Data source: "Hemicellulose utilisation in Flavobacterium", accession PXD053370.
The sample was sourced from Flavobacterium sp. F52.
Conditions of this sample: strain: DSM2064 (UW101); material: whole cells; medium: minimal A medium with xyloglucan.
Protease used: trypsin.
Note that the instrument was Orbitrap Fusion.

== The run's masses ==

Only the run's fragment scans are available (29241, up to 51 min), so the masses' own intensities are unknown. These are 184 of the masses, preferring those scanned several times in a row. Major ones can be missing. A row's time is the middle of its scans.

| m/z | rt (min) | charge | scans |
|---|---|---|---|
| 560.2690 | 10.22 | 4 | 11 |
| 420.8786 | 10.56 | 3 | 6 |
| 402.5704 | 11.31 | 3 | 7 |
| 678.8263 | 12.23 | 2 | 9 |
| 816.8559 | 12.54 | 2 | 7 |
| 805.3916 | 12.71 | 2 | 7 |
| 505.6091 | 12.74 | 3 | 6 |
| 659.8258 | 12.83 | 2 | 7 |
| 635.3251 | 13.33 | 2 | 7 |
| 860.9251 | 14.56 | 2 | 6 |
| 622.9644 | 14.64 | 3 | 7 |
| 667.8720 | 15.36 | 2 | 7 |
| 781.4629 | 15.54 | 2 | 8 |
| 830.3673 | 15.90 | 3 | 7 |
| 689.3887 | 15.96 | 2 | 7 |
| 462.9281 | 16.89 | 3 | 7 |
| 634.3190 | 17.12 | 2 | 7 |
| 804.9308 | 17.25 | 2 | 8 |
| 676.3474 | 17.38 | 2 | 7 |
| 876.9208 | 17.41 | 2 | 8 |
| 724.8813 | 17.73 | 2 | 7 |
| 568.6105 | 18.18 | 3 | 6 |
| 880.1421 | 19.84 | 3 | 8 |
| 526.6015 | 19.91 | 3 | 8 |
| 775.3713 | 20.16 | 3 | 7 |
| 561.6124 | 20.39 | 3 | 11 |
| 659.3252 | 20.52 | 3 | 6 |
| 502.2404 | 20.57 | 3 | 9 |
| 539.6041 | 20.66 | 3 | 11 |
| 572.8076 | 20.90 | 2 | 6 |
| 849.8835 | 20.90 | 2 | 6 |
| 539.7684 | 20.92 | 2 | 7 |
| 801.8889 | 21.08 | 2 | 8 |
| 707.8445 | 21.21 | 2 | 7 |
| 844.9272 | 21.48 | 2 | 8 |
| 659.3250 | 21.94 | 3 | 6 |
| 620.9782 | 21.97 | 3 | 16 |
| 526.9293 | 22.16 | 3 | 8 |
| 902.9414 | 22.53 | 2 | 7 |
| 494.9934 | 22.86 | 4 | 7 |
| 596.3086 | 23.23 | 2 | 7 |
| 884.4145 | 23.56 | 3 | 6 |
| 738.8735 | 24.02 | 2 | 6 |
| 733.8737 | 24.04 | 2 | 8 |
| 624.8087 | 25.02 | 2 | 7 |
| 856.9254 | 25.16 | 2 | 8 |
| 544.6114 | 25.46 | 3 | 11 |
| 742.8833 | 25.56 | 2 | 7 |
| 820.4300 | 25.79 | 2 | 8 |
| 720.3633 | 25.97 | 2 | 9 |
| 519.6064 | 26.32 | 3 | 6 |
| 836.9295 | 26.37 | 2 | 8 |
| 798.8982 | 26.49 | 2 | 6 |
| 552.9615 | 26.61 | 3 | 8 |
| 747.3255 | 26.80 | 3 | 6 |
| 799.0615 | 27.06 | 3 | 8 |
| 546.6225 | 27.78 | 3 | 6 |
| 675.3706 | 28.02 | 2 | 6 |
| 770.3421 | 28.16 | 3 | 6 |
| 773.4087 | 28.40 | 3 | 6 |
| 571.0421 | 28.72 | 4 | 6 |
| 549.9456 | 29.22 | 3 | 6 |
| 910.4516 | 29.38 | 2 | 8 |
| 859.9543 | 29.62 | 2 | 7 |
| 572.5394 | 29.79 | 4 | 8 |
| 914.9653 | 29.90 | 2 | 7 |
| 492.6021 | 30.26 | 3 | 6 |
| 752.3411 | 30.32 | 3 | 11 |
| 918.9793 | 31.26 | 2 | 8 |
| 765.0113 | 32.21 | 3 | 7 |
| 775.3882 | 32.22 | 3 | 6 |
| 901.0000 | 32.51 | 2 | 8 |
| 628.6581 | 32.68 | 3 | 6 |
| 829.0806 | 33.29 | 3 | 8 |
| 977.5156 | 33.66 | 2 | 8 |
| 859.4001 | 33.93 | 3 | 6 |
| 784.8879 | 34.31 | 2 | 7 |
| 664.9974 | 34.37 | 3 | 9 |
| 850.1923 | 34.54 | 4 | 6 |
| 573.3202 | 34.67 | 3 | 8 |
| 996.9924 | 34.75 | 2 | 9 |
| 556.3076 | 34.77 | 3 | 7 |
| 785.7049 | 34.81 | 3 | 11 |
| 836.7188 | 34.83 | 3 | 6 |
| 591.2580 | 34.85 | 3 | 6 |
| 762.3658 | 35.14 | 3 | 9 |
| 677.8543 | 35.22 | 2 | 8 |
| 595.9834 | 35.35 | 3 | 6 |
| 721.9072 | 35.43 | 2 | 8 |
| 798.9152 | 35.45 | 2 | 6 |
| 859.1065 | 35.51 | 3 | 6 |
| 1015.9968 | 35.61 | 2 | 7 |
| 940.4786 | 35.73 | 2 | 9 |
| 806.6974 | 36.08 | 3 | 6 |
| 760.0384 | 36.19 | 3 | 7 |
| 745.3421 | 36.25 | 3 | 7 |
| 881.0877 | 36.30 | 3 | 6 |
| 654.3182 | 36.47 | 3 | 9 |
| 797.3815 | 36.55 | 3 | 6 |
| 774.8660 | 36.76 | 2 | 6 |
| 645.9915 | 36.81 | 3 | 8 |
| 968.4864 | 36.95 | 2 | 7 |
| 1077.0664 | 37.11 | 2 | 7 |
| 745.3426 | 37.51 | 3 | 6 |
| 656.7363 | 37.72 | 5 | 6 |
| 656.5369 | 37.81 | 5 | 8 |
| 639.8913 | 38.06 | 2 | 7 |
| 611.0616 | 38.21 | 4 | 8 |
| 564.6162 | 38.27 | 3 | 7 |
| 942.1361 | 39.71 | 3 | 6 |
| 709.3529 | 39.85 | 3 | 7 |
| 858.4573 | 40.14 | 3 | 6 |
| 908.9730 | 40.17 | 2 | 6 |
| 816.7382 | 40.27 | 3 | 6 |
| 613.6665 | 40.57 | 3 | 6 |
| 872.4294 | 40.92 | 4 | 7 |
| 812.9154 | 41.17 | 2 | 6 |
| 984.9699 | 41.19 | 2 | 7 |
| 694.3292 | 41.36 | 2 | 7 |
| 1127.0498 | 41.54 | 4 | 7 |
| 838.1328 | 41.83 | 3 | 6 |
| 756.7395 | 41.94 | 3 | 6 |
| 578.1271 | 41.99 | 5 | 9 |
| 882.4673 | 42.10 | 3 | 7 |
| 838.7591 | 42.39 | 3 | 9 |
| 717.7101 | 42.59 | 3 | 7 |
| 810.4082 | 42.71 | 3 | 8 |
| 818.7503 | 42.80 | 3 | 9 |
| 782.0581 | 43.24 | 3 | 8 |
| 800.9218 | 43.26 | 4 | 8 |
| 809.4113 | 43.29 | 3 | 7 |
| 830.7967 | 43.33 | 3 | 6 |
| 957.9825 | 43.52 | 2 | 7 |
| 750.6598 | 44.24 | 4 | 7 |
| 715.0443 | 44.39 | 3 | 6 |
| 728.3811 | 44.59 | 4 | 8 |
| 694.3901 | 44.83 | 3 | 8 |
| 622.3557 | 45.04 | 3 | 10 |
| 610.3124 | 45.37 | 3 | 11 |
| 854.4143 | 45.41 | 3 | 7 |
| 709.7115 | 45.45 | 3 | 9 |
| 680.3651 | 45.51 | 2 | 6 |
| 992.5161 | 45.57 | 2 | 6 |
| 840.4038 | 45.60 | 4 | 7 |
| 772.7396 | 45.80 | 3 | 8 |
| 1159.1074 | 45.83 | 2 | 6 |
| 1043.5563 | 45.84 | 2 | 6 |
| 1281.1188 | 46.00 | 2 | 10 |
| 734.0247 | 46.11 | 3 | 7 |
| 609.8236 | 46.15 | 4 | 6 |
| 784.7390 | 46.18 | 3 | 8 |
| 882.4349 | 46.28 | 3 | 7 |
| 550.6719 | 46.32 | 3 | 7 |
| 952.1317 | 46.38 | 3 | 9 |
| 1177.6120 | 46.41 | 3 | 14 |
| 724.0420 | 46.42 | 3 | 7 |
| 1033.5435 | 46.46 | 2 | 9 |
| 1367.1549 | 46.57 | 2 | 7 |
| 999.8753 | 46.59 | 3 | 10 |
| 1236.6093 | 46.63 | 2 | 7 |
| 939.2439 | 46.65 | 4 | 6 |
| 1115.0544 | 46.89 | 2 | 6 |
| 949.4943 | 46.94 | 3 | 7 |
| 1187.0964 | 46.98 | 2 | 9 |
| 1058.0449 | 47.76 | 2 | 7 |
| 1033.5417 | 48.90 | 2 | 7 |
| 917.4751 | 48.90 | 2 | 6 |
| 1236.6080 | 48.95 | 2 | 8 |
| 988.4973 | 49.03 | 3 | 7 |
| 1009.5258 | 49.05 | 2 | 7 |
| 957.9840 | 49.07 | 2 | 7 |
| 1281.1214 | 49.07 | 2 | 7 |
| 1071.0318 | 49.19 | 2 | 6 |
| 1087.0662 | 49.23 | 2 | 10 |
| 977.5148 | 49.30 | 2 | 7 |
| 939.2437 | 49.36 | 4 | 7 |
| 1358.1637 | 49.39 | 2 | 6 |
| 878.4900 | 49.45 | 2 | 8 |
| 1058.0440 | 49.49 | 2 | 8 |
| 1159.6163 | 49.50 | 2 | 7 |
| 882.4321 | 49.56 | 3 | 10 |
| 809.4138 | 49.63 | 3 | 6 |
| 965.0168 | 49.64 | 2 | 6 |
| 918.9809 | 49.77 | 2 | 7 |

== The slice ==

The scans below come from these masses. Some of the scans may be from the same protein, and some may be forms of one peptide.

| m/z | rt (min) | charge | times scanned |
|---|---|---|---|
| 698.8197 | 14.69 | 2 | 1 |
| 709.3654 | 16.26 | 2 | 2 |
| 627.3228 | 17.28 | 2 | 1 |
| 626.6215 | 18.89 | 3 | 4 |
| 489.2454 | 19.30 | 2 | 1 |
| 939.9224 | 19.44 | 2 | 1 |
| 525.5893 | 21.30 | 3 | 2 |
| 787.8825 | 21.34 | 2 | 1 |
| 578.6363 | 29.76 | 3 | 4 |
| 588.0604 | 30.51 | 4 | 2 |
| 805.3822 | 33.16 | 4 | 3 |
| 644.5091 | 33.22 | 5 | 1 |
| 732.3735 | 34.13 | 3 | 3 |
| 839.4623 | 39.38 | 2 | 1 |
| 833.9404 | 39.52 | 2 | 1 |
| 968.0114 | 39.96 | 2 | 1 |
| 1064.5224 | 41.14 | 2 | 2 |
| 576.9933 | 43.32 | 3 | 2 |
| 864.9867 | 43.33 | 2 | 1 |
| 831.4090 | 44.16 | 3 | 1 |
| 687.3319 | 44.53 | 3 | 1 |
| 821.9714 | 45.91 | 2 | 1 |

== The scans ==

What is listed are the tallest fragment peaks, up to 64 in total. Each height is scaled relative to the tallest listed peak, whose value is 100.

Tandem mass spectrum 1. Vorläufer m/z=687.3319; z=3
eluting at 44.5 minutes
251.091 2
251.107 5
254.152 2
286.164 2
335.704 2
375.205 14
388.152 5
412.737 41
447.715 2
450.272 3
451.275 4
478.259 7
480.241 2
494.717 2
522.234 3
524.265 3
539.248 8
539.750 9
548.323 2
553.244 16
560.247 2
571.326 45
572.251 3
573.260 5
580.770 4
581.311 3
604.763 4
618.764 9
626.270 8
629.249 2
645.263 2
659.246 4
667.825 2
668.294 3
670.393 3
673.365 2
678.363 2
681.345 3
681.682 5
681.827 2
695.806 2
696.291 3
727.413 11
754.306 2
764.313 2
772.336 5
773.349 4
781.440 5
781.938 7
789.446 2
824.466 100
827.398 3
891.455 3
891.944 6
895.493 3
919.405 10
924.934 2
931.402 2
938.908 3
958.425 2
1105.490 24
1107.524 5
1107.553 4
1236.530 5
Proposed sequence: DYWGHIFWMPGVPVPMK (almost certain, 99%)
Interpreted peaks:
375.205,y3
571.326,y5
286.164,y5²⁺
670.393,y6
335.704,y6²⁺
727.413,y7
824.466,y8
412.737,y8²⁺
478.259,y9²⁺
891.455,y15²⁺
659.246,b5
772.336,b6
919.405,b7
1105.490,b8
553.244,b8²⁺
1236.530,b9
618.764,b9²⁺
695.806,b11²⁺
251.107,a2
450.272,internal PGVPV

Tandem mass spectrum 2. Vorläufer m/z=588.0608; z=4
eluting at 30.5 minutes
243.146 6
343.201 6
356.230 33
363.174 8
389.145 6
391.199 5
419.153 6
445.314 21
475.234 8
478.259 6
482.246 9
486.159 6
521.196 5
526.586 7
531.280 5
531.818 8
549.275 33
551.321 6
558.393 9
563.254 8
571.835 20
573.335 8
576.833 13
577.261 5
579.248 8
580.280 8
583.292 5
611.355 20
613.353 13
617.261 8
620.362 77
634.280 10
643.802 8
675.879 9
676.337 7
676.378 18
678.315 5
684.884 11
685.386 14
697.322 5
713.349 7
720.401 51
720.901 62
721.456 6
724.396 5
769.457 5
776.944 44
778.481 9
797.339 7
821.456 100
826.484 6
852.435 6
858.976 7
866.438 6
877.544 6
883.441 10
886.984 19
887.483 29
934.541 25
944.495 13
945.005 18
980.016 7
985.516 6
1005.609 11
Proposed sequence: IYNADGYIAEPHGAVGYLGLKK (almost certain, 99%)
Interpreted peaks:
445.314,y4
558.393,y5
721.456,y6
778.481,y7
877.544,y8
1005.609,y10
571.835,y11²⁺
620.362,y12²⁺
684.884,y13²⁺
720.401,y14²⁺
776.944,y15²⁺
886.984,y17²⁺
944.495,y18²⁺
980.016,y19²⁺
391.199,b3
577.261,b5
634.280,b6
797.339,b7
675.879,y13-H2O²⁺
676.378,y13-NH3²⁺
617.261,b6-NH3
363.174,internal PHGA
685.386,y13²⁺+i
720.901,y14²⁺+i
887.483,y17²⁺+i
945.005,y18²⁺+i

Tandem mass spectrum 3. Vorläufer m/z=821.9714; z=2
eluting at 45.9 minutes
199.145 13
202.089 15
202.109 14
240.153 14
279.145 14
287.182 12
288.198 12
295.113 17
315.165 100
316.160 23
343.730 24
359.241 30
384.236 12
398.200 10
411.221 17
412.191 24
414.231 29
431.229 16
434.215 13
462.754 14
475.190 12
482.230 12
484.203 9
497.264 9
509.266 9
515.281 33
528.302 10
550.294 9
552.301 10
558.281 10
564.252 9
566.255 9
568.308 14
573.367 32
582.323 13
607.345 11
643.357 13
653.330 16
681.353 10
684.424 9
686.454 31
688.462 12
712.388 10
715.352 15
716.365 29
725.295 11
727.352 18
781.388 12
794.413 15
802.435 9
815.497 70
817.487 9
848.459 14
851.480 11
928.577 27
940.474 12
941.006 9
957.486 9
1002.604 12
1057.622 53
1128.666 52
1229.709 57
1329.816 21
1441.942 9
Proposed sequence: NSIVTAEIELLTAIR (almost certain, 99%)
Interpreted peaks:
288.198,y2
359.241,y3
573.367,y5
686.454,y6
815.497,y7
928.577,y8
1057.622,y9
1128.666,y10
1229.709,y11
315.165,b3
414.231,b4
515.281,b5
715.352,b7
957.486,b9
497.264,b5-H2O
568.308,b6-H2O
940.474,b9-NH3

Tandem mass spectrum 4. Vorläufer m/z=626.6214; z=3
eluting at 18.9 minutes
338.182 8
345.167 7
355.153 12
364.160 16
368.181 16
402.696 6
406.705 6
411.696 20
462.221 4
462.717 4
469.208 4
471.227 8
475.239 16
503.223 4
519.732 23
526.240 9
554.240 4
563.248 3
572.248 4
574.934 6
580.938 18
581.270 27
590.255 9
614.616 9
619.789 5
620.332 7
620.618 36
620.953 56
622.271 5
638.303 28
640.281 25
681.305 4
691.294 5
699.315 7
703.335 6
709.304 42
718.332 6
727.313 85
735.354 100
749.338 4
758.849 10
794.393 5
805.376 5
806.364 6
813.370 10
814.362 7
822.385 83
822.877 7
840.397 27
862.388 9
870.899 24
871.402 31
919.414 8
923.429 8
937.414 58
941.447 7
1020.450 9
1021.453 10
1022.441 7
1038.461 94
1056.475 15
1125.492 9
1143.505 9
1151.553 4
Proposed sequence: HPQYNSITDSPYHYR (almost certain, 99%)
Interpreted peaks:
338.182,y2
475.239,y3
638.303,y4
735.354,y5
368.181,y5²⁺
822.385,y6
411.696,y6²⁺
937.414,y7
469.208,y7²⁺
1038.461,y8
519.732,y8²⁺
1151.553,y9
619.789,y10²⁺
870.899,y14²⁺
580.938,y14³⁺
526.240,b4
640.281,b5
727.313,b6
364.160,b6²⁺
840.397,b7
941.447,b8
471.227,b8²⁺
1056.475,b9
1143.505,b10
718.332,y5-NH3
402.696,y6-H2O²⁺
1020.450,y8-H2O
749.338,y12-H2O²⁺
813.370,y13-H2O²⁺
862.388,y14-NH3²⁺
345.167,b3-H2O
622.271,b5-H2O
709.304,b6-H2O
355.153,b6-H2O²⁺
923.429,b8-H2O
462.221,b8-H2O²⁺
462.717,b8-NH3²⁺
1125.492,b10-H2O
563.248,b10-H2O²⁺
699.315,a6
620.618,precursor-H2O³⁺
503.223,internal PQYN
590.255,internal PQYNS
703.335,internal PQYNSI
581.270,y14³⁺+i
620.953,precursor-H2O³⁺+i
871.402,y14²⁺+i
1021.453,y8-H2O+i

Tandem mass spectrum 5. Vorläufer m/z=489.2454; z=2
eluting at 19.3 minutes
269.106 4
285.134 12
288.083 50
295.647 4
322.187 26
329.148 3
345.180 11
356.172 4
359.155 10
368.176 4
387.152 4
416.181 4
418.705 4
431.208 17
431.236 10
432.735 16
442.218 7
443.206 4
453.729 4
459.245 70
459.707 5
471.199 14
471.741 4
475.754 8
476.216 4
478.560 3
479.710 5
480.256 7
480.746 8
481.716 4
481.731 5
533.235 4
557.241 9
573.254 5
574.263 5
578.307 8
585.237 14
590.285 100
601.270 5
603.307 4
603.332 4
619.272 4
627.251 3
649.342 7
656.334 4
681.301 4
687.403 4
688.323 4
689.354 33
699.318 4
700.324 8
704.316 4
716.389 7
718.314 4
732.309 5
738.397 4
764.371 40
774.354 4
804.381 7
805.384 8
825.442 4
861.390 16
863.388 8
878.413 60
Proposed sequence: VNDAFHFK (almost certain, 99%)
Interpreted peaks:
431.236,y3
578.307,y4
649.342,y5
764.371,y6
878.413,y7
329.148,b3
861.390,y7-NH3
Looks chimeric with: DGDVMHFR [z=2] - b3 288.083, y2 322.187, b4 387.152, y3 459.245, y4 590.285, y5 689.354, y6 804.381

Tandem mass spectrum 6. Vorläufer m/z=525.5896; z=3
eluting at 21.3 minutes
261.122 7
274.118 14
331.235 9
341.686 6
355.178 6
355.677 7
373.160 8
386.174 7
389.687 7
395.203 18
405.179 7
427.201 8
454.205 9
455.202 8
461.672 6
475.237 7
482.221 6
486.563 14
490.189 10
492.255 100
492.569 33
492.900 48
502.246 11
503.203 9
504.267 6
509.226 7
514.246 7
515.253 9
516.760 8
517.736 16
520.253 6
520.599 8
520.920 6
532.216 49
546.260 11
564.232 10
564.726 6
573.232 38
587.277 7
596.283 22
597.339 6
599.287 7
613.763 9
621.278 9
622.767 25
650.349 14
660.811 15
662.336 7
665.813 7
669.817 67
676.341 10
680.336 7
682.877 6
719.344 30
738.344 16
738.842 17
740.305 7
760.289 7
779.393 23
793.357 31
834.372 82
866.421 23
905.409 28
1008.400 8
Proposed sequence: VHFTSHSEFGDLAK (almost certain, 99%)
Interpreted peaks:
331.235,y3
650.349,y6
779.393,y7
866.421,y8
502.246,y9²⁺
596.283,y11²⁺
669.817,y12²⁺
738.344,y13²⁺
492.569,y13³⁺
355.178,b6²⁺
622.767,b11²⁺
587.277,y11-H2O²⁺
660.811,y12-H2O²⁺
389.687,b7-H2O²⁺
454.205,b8-H2O²⁺
613.763,b11-H2O²⁺
492.900,y13³⁺+i
738.842,y13²⁺+i

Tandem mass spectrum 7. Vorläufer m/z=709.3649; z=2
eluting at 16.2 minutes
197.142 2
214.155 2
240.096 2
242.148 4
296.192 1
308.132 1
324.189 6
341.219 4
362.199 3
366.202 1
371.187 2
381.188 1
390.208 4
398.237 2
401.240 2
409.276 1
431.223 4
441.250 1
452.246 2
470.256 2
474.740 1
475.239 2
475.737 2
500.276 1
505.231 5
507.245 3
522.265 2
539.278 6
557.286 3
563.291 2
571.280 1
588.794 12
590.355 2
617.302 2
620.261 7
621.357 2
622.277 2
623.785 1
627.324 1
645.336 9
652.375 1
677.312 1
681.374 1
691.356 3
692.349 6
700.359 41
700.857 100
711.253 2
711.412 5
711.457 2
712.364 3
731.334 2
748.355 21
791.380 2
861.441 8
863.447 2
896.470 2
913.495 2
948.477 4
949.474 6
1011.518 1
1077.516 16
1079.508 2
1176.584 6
Proposed sequence: QLVESIKDDSQR (almost certain, 99%)
Interpreted peaks:
390.208,y3
505.231,y4
620.261,y5
748.355,y6
861.441,y7
431.223,y7²⁺
948.477,y8
474.740,y8²⁺
1077.516,y9
1176.584,y10
588.794,y10²⁺
645.336,y11²⁺
242.148,b2
341.219,b3
470.256,b4
557.286,b5
913.495,b8
731.334,y6-NH3
324.189,b3-NH3
452.246,b4-H2O
539.278,b5-H2O
652.375,b6-H2O
896.470,b8-NH3
214.155,a2
700.359,precursor-H2O²⁺
700.857,precursor-NH3²⁺

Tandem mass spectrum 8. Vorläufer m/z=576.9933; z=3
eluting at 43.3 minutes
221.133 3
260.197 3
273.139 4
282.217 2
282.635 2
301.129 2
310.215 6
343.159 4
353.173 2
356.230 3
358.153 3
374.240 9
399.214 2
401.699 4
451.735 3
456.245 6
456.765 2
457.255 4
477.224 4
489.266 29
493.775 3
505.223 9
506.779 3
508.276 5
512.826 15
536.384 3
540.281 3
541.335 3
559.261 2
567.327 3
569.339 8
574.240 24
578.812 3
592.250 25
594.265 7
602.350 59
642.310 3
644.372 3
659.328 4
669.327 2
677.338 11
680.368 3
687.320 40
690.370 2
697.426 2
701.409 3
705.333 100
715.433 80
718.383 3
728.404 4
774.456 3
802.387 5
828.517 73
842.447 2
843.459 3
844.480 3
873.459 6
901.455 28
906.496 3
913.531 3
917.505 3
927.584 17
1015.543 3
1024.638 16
Proposed sequence: HYGFSLPVILIDGGLK (almost certain, 99%)
Interpreted peaks:
260.197,y2
374.240,y4
489.266,y5
602.350,y6
715.433,y7
828.517,y8
927.584,y9
1024.638,y10
512.826,y10²⁺
301.129,b2
358.153,b3
505.223,b4
592.250,b5
705.333,b6
353.173,b6²⁺
802.387,b7
401.699,b7²⁺
901.455,b8
356.230,y4-H2O
697.426,y7-H2O
574.240,b5-H2O
687.320,b6-H2O
477.224,a4
677.338,a6
873.459,a8
310.215,internal LPV
343.159,internal IDGG

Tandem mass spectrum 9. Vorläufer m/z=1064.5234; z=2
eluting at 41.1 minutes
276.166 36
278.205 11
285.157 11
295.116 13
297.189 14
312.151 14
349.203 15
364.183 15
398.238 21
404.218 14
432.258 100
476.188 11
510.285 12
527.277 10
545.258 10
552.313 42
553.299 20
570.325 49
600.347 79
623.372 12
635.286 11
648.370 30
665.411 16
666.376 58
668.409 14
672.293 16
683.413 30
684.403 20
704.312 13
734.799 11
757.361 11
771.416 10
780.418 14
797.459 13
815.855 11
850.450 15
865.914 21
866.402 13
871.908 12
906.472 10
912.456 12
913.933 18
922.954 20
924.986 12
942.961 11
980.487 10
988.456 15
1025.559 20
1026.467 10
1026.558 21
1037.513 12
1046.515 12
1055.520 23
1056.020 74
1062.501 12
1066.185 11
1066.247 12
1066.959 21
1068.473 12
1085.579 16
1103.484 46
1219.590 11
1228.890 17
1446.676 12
Proposed sequence: GNLLTALNDIDC[+57.0215]GGNPAGVTR (almost certain, 99%)
Interpreted peaks:
276.166,y2
432.258,y4
600.347,y6
771.416,y8
988.456,y10
1103.484,y11
865.914,y17²⁺
285.157,b3
398.238,b4
570.325,b6
683.413,b7
797.459,b8
1025.559,b10
913.933,y18-NH3²⁺
552.313,b6-H2O
553.299,b6-NH3
665.411,b7-H2O
666.376,b7-NH3
780.418,b8-NH3
1055.520,precursor-H2O²⁺
1056.020,precursor-NH3²⁺
1026.558,b10+i

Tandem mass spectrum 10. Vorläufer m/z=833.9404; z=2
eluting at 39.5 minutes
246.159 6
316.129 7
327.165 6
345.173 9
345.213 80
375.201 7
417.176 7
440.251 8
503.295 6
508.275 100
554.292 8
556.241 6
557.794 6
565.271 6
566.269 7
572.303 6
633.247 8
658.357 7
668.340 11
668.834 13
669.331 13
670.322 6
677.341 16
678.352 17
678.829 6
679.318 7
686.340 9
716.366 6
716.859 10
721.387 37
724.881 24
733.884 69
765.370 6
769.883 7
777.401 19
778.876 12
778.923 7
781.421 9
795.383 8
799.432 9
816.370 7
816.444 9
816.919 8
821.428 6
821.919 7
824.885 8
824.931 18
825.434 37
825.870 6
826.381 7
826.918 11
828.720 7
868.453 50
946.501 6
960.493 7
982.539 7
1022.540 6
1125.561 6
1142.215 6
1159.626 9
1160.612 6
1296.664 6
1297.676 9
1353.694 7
Proposed sequence: LSIGSNNLFNVYPTK (almost certain, 99%)
Interpreted peaks:
345.213,y3
508.275,y4
721.387,y6
868.453,y7
1296.664,y11
1353.694,y12
677.341,y12²⁺
733.884,y13²⁺
777.401,y14²⁺
572.303,b6
686.340,b7
799.432,b8
946.501,b9
1159.626,b11
668.834,y12-NH3²⁺
724.881,y13-H2O²⁺
440.251,b5-H2O
554.292,b6-H2O
668.340,b7-H2O
669.331,b7-NH3
781.421,b8-H2O
824.931,precursor-H2O²⁺
825.434,precursor-NH3²⁺
345.173,internal SIGS
375.201,internal NLF
1297.676,y11+i

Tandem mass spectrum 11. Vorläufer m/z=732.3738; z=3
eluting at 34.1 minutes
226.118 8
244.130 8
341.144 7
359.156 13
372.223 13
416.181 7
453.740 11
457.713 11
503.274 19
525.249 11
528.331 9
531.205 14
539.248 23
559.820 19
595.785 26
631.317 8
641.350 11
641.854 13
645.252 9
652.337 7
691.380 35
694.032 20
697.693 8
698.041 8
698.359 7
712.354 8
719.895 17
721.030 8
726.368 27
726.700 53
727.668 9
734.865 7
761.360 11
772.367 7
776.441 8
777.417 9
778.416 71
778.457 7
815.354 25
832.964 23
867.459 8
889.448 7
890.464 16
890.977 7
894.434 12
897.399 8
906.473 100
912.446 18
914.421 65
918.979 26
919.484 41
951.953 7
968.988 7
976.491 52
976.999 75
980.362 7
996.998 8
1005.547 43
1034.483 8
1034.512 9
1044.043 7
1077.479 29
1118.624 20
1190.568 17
Proposed sequence: DKDGN[+0.9840]NLGVYLVQSYRPAGK (almost certain, 98%)
Interpreted peaks:
372.223,y4
528.331,y5
691.380,y6
778.416,y7
906.473,y8
453.740,y8²⁺
1005.547,y9
503.274,y9²⁺
1118.624,y10
559.820,y10²⁺
641.350,y11²⁺
832.964,y15²⁺
890.464,y16²⁺
918.979,y17²⁺
976.491,y18²⁺
694.032,y19³⁺
244.130,b2
359.156,b3
416.181,b4
531.205,b5
645.252,b6
815.354,b8
914.421,b9
457.713,b9²⁺
1077.479,b10
539.248,b10²⁺
1190.568,b11
595.785,b11²⁺
912.446,b16²⁺
889.448,y8-NH3
226.118,b2-H2O
341.144,b3-H2O
897.399,b9-NH3
951.953,b17-H2O²⁺
726.368,precursor-H2O³⁺
726.700,precursor-NH3³⁺
641.854,y11²⁺+i
919.484,y17²⁺+i
976.999,y18²⁺+i

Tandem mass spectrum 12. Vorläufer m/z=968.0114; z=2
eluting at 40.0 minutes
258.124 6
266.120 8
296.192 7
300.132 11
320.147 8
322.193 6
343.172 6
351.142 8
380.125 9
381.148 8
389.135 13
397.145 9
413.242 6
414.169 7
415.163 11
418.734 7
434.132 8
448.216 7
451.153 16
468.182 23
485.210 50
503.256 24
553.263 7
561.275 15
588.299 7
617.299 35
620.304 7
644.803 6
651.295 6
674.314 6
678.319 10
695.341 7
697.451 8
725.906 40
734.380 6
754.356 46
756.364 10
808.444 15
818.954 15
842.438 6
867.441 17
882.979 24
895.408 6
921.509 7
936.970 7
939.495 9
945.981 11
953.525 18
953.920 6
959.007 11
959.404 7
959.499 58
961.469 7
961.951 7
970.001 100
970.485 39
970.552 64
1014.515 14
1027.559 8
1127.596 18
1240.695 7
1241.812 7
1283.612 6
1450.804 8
Proposed sequence: GNQNAPLILFLHGGPGSSR (almost certain, 99%)
Interpreted peaks:
503.256,y5
617.299,y7
754.356,y8
867.441,y9
1014.515,y10
1127.596,y11
1240.695,y12
1450.804,y14
725.906,y14²⁺
939.495,y18²⁺
300.132,b3
414.169,b4
485.210,b5
695.341,b7
808.444,b8
921.509,b9
397.145,b4-NH3
468.182,b5-NH3
678.319,b7-NH3
959.007,precursor-H2O²⁺
959.499,precursor-NH3²⁺

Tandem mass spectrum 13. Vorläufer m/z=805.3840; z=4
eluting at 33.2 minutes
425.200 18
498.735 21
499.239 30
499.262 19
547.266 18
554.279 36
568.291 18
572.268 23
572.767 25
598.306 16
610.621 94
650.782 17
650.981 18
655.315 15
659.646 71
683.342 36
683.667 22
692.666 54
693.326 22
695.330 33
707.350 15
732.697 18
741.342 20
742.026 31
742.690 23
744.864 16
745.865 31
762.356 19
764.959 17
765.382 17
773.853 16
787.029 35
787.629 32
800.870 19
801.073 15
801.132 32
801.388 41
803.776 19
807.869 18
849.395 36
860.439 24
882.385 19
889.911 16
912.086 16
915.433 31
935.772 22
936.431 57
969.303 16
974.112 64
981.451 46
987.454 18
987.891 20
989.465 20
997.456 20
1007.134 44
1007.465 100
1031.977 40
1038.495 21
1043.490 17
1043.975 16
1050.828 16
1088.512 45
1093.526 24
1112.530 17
Proposed sequence: AKVDAFIDHHLQDSHDFVFFSDEKENK (almost certain, 99%)
Interpreted peaks:
762.356,y6
849.395,y7
425.200,y7²⁺
498.735,y8²⁺
572.268,y9²⁺
695.330,y11²⁺
741.342,y18³⁺
787.029,y19³⁺
912.086,y22³⁺
935.772,y23³⁺
974.112,y24³⁺
1007.134,y25³⁺
787.629,y26⁴⁺
860.439,b8
499.262,b9²⁺
745.865,b13²⁺
915.433,b16²⁺
610.621,b16³⁺
659.646,b17³⁺
1038.495,b18²⁺
692.666,b18³⁺
800.870,precursor-H2O⁴⁺
801.132,precursor-NH3⁴⁺
572.767,y9²⁺+i
801.388,precursor-NH3⁴⁺+i
1007.465,y25³⁺+i

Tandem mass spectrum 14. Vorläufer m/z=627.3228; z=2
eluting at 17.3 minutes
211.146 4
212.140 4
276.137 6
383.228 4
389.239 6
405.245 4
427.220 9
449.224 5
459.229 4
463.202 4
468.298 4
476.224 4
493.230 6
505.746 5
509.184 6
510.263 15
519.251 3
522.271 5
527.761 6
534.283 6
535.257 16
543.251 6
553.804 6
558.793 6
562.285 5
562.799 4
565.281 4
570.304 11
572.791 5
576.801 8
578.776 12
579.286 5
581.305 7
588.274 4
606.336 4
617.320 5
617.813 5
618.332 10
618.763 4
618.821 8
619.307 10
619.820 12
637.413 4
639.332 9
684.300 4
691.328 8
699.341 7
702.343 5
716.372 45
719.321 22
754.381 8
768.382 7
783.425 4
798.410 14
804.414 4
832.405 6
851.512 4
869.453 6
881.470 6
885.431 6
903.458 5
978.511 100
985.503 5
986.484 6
Proposed sequence: M[+15.9949]KPIESYEIK (almost certain, 99%)
Interpreted peaks:
389.239,y3
639.332,y5
768.382,y6
881.470,y7
978.511,y8
553.804,y9²⁺
276.137,b2
702.343,b6
534.283,y4-H2O
212.140,b2-CH4SO
618.332,precursor-H2O²⁺
618.821,precursor-NH3²⁺
427.220,internal PIES
493.230,internal IESY
509.184,internal ESYE
719.321,internal PIESYE

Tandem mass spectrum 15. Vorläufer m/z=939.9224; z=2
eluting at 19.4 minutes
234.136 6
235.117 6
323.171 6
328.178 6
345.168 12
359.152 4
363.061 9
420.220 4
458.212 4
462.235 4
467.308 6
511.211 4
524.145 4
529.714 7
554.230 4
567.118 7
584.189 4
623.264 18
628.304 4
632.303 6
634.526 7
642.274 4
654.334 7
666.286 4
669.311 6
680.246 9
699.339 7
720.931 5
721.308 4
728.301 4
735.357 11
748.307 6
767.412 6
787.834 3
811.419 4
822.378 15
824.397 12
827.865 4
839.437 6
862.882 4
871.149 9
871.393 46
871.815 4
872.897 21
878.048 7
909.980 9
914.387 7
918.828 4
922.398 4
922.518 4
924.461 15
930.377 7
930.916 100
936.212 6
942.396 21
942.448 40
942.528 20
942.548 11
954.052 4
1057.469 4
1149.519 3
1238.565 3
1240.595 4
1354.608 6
Compared with scan 4, this peptide measures about 0.99 Da heavier. The peaks in common include that scan's y5 and y6. Moved by the same mass, divided by the ion's charge: that scan's b6 to 728.301, b8 to 942.448, b9 to 1057.469, y14²⁺ to 871.393.
Proposed sequence: HPQYN[+0.9840]SITDSPYHYR (highly likely, 95%)
Interpreted peaks:
735.357,y5
822.378,y6
1238.565,y10
871.393,y14²⁺
235.117,b2
728.301,b6
942.448,b8
1057.469,b9
458.212,y3-NH3
862.882,y14-NH3²⁺
345.168,b3-H2O
623.264,b5-H2O
930.916,precursor-H2O²⁺

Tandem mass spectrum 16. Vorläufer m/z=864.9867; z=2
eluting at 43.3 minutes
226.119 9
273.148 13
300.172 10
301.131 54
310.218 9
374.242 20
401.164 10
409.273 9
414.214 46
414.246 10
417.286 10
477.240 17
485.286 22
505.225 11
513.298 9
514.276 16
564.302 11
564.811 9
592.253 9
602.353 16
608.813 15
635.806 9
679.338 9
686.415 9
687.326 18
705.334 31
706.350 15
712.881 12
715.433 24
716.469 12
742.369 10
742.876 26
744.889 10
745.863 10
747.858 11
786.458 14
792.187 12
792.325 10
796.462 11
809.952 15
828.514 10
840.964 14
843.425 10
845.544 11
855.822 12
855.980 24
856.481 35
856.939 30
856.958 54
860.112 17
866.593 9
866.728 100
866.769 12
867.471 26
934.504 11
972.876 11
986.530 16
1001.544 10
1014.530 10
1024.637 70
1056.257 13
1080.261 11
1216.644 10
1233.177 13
The same neutral mass as scan 8, at another charge and at about the same time. The peaks in common include scan 8's b4, b5, b6, y4, y6, y7, y8 and y10.
Proposed sequence: HYGFSLPVILIDGGLK (almost certain, 99%)
Interpreted peaks:
374.242,y4
602.353,y6
715.433,y7
828.514,y8
1024.637,y10
686.415,y13²⁺
796.462,y15²⁺
301.131,b2
505.225,b4
592.253,b5
705.334,b6
1014.530,b9
687.326,b6-H2O
855.980,precursor-H2O²⁺
856.481,precursor-NH3²⁺

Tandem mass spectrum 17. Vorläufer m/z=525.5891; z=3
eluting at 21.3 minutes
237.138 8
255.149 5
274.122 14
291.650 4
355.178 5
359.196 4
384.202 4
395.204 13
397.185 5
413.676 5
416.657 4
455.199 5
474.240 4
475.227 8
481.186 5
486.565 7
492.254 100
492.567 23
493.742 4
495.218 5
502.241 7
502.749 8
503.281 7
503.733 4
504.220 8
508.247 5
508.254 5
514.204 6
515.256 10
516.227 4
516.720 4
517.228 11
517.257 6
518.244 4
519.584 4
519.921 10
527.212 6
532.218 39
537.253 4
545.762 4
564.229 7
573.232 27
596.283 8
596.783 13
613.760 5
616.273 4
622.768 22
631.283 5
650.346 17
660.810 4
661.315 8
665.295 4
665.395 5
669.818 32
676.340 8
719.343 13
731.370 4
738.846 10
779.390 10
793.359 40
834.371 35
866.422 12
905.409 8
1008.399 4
The same precursor as scan 6 and at about the same time. The peaks in common include that scan's b11²⁺, y6, y7, y8, y9²⁺, y11²⁺, y12²⁺ and y13³⁺.
Proposed sequence: VHFTSHSEFGDLAK (almost certain, 99%)
Interpreted peaks:
503.281,y5
650.346,y6
779.390,y7
866.422,y8
502.241,y9²⁺
545.762,y10²⁺
596.283,y11²⁺
669.818,y12²⁺
492.567,y13³⁺
384.202,b3
622.768,b11²⁺
660.810,y12-H2O²⁺
613.760,b11-H2O²⁺
519.584,precursor-H2O³⁺

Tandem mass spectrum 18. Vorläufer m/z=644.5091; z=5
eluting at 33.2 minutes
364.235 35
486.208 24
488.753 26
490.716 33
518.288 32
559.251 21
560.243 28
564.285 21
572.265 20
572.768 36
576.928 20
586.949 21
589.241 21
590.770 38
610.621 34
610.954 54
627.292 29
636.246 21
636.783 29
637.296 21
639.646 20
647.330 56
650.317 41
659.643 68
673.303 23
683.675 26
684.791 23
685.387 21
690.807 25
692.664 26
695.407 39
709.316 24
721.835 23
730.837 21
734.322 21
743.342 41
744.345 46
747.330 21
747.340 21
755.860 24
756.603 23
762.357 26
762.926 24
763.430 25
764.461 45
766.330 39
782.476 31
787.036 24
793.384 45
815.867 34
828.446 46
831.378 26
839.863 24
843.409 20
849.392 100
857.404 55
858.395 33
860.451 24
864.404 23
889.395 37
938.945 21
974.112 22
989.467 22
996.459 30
Same neutral mass as scan 13, at another charge and at about the same time. The peaks in common include that scan's b16³⁺, b17³⁺, b18³⁺, y6, y7, y9²⁺, y19³⁺ and y24³⁺.
Proposed sequence: AKVDAFIDHHLQDSHDFVFFSDEKENK (highly likely, 90%)
Interpreted peaks:
518.288,y4
647.330,y5
762.357,y6
849.392,y7
996.459,y8
572.265,y9²⁺
576.928,y14³⁺
787.036,y19³⁺
974.112,y24³⁺
860.451,b8
610.621,b16³⁺
659.643,b17³⁺
692.664,b18³⁺
744.345,y6-H2O
831.378,y7-H2O
843.409,b8-NH3
610.954,b16³⁺+i

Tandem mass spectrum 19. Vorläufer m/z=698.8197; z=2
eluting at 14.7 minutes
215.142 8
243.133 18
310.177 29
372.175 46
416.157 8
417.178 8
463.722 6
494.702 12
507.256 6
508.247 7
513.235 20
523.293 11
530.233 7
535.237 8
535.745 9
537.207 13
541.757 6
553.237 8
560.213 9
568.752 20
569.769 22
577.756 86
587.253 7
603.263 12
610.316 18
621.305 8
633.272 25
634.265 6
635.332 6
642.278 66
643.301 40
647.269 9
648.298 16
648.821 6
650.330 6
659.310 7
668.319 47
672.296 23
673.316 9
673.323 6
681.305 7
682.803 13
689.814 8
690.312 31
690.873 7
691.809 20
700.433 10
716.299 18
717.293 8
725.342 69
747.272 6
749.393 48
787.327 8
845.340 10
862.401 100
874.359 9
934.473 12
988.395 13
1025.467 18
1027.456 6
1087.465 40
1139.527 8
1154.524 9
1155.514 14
Proposed sequence: LEEYHDSNVYK (almost certain, 99%)
Interpreted peaks:
310.177,y2
610.316,y5
725.342,y6
862.401,y7
1025.467,y8
513.235,y8²⁺
577.756,y9²⁺
642.278,y10²⁺
243.133,b2
372.175,b3
535.237,b4
672.296,b5
787.327,b6
874.359,b7
988.395,b8
494.702,b8²⁺
1087.465,b9
568.752,y9-H2O²⁺
633.272,y10-H2O²⁺
689.814,precursor-H2O²⁺
690.312,precursor-NH3²⁺
416.157,internal YHD

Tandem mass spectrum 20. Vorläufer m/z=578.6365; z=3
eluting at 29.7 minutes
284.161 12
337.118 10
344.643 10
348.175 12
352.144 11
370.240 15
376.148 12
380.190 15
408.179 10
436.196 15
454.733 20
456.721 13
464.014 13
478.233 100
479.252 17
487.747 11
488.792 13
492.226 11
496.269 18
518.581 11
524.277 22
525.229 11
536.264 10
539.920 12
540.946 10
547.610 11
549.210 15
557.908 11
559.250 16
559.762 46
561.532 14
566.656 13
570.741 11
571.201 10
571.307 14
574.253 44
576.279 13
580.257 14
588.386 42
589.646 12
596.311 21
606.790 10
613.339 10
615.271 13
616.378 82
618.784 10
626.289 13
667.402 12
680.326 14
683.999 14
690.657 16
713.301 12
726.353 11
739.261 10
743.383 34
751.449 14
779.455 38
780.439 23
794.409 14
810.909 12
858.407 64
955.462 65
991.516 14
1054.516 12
Proposed sequence: KIQFVYPDFTNHPK (almost certain, 98%)
Interpreted peaks:
596.311,y5
743.383,y6
858.407,y7
955.462,y8
478.233,y8²⁺
559.762,y9²⁺
370.240,b3
616.378,b5
779.455,b6
991.516,b8
496.269,b8²⁺
794.409,b13²⁺
726.353,y6-NH3
487.747,b8-NH3²⁺
588.386,a5
751.449,a6
376.148,internal YPD

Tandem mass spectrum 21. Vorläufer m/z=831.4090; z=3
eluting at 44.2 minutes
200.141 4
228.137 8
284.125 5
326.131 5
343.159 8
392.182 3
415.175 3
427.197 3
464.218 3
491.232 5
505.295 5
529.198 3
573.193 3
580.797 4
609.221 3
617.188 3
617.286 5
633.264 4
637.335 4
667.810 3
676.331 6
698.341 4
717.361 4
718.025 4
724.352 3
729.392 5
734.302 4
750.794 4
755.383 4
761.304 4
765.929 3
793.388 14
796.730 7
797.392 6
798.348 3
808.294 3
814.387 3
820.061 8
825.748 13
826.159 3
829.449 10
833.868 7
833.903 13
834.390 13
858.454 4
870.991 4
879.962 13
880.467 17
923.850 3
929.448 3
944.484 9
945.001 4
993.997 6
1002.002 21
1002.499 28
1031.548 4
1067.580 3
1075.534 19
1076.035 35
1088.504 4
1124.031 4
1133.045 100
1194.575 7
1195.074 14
Proposed sequence: NIDFDETEAAILEHIFEETKK (almost certain, 99%)
Interpreted peaks:
505.295,y4
1031.548,y8
580.797,y9²⁺
637.335,y10²⁺
729.392,y12²⁺
829.449,y14²⁺
879.962,y15²⁺
944.484,y16²⁺
1002.002,y17²⁺
1075.534,y18²⁺
717.361,y18³⁺
1133.045,y19²⁺
793.388,y20³⁺
228.137,b2
343.159,b3
734.302,b6
1124.031,y19-H2O²⁺
326.131,b3-NH3
200.141,a2
880.467,y15²⁺+i
1002.499,y17²⁺+i
1076.035,y18²⁺+i

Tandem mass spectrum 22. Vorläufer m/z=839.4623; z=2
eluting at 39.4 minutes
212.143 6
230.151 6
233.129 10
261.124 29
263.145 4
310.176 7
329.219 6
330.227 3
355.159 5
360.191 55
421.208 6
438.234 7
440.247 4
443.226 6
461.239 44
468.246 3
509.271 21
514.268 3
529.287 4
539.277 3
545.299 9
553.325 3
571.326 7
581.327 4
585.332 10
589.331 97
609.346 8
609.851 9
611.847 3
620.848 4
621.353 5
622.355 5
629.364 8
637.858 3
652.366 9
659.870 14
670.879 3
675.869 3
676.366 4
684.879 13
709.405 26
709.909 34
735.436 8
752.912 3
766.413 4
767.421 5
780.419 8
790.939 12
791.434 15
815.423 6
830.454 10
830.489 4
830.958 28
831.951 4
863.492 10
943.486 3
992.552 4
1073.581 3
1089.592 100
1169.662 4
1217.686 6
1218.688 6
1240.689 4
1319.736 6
Proposed sequence: PYVTKPEGALLAQYK (almost certain, 99%)
Interpreted peaks:
310.176,y2
438.234,y3
509.271,y4
622.355,y5
735.436,y6
863.492,y8
1089.592,y10
545.299,y10²⁺
1217.686,y11
609.346,y11²⁺
659.870,y12²⁺
709.405,y13²⁺
790.939,y14²⁺
261.124,b2
360.191,b3
461.239,b4
589.331,b5
815.423,b7
943.486,b9
1169.662,b11
585.332,b11²⁺
1240.689,b12
620.848,b12²⁺
684.879,b13²⁺
766.413,b14²⁺
421.208,y3-NH3
443.226,b4-H2O
571.326,b5-H2O
611.847,b12-H2O²⁺
675.869,b13-H2O²⁺
676.366,b13-NH3²⁺
233.129,a2
830.454,precursor-H2O²⁺
230.151,internal TK
329.219,internal VTK
355.159,internal PEGA
468.246,internal PEGAL
581.327,internal PEGALL
609.851,y11²⁺+i
621.353,b12²⁺+i
709.909,y13²⁺+i
791.434,y14²⁺+i
1218.688,y11+i

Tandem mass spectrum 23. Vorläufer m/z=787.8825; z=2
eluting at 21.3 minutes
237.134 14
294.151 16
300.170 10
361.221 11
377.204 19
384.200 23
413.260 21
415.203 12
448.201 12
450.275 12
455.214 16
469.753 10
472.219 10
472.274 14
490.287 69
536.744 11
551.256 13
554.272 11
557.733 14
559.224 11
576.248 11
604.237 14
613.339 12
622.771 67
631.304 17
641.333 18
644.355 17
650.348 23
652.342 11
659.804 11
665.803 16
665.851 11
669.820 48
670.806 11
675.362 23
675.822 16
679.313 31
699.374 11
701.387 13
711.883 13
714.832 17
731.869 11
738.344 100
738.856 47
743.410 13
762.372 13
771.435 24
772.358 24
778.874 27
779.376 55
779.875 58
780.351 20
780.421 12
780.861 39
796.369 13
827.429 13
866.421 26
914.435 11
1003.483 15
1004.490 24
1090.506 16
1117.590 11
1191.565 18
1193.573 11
The same neutral mass as scan 6, at another charge and at about the same time. Shared peaks include scan 6's b11²⁺, y6, y8, y12²⁺ and y13²⁺.
Proposed sequence: VHFTSHSEFGDLAK (almost certain, 99%)
Interpreted peaks:
650.348,y6
866.421,y8
1003.483,y9
1090.506,y10
1191.565,y11
669.820,y12²⁺
738.344,y13²⁺
237.134,b2
384.200,b3
796.369,b7
536.744,b9²⁺
622.771,b11²⁺
679.313,b12²⁺
714.832,b13²⁺
762.372,y7-NH3
554.272,b5-H2O
778.874,precursor-H2O²⁺
779.376,precursor-NH3²⁺
779.875,precursor-NH3²⁺+i

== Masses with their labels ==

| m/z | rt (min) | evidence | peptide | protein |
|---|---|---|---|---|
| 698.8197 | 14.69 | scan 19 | LEEYHDSNVYK | histidine kinase (A0A444W0R9) |
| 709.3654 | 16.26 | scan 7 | QLVESIKDDSQR | histidine kinase (A0A444W0R9) |
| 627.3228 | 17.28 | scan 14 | M[+15.9949]KPIESYEIK | Iron-sulfur cluster carrier protein (A0A444W2Z5) |
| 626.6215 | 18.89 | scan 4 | HPQYNSITDSPYHYR | - |
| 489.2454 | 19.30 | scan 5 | VNDAFHFK | Redox protein (A0AAC9D042) |
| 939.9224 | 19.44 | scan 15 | HPQYN[+0.9840]SITDSPYHYR | - |
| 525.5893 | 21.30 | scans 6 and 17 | VHFTSHSEFGDLAK | histidine kinase (A0A444W0R9) |
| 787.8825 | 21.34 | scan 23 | VHFTSHSEFGDLAK | histidine kinase (A0A444W0R9) |
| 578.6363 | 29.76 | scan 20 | KIQFVYPDFTNHPK | - |
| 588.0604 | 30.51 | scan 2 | IYNADGYIAEPHGAVGYLGLKK | - |
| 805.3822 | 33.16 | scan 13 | AKVDAFIDHHLQDSHDFVFFSDEKENK | atpB |
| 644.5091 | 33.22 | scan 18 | AKVDAFIDHHLQDSHDFVFFSDEKENK | atpB |
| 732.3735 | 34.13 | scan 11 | DKDGN[+0.9840]NLGVYLVQSYRPAGK | - |
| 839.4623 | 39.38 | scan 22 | PYVTKPEGALLAQYK | - |
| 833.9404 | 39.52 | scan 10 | LSIGSNNLFNVYPTK | - |
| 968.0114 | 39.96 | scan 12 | GNQNAPLILFLHGGPGSSR | - |
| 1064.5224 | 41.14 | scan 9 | GNLLTALNDIDC[+57.0215]GGNPAGVTR | - |
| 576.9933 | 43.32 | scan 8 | HYGFSLPVILIDGGLK | atpB |
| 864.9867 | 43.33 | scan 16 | HYGFSLPVILIDGGLK | atpB |
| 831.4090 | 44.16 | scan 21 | NIDFDETEAAILEHIFEETKK | - |
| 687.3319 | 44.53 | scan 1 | DYWGHIFWMPGVPVPMK | atpB |
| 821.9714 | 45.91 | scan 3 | NSIVTAEIELLTAIR | - |

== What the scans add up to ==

- Scans 1, 8, 13, 16 and 18: 3 peptides of ATP synthase subunit a (atpB, A0AAC9CYT7, Flavobacterium anhuiense). These scans cover residues 62-104 and 272-288 of its 391 residues.
- Scans 6, 7, 17, 19 and 23: 3 peptides of histidine kinase (NU08_1169, A0A444W0R9, Flavobacterium anhuiense). These scans cover residues 196-209, 218-228 and 394-405 of its 575 residues.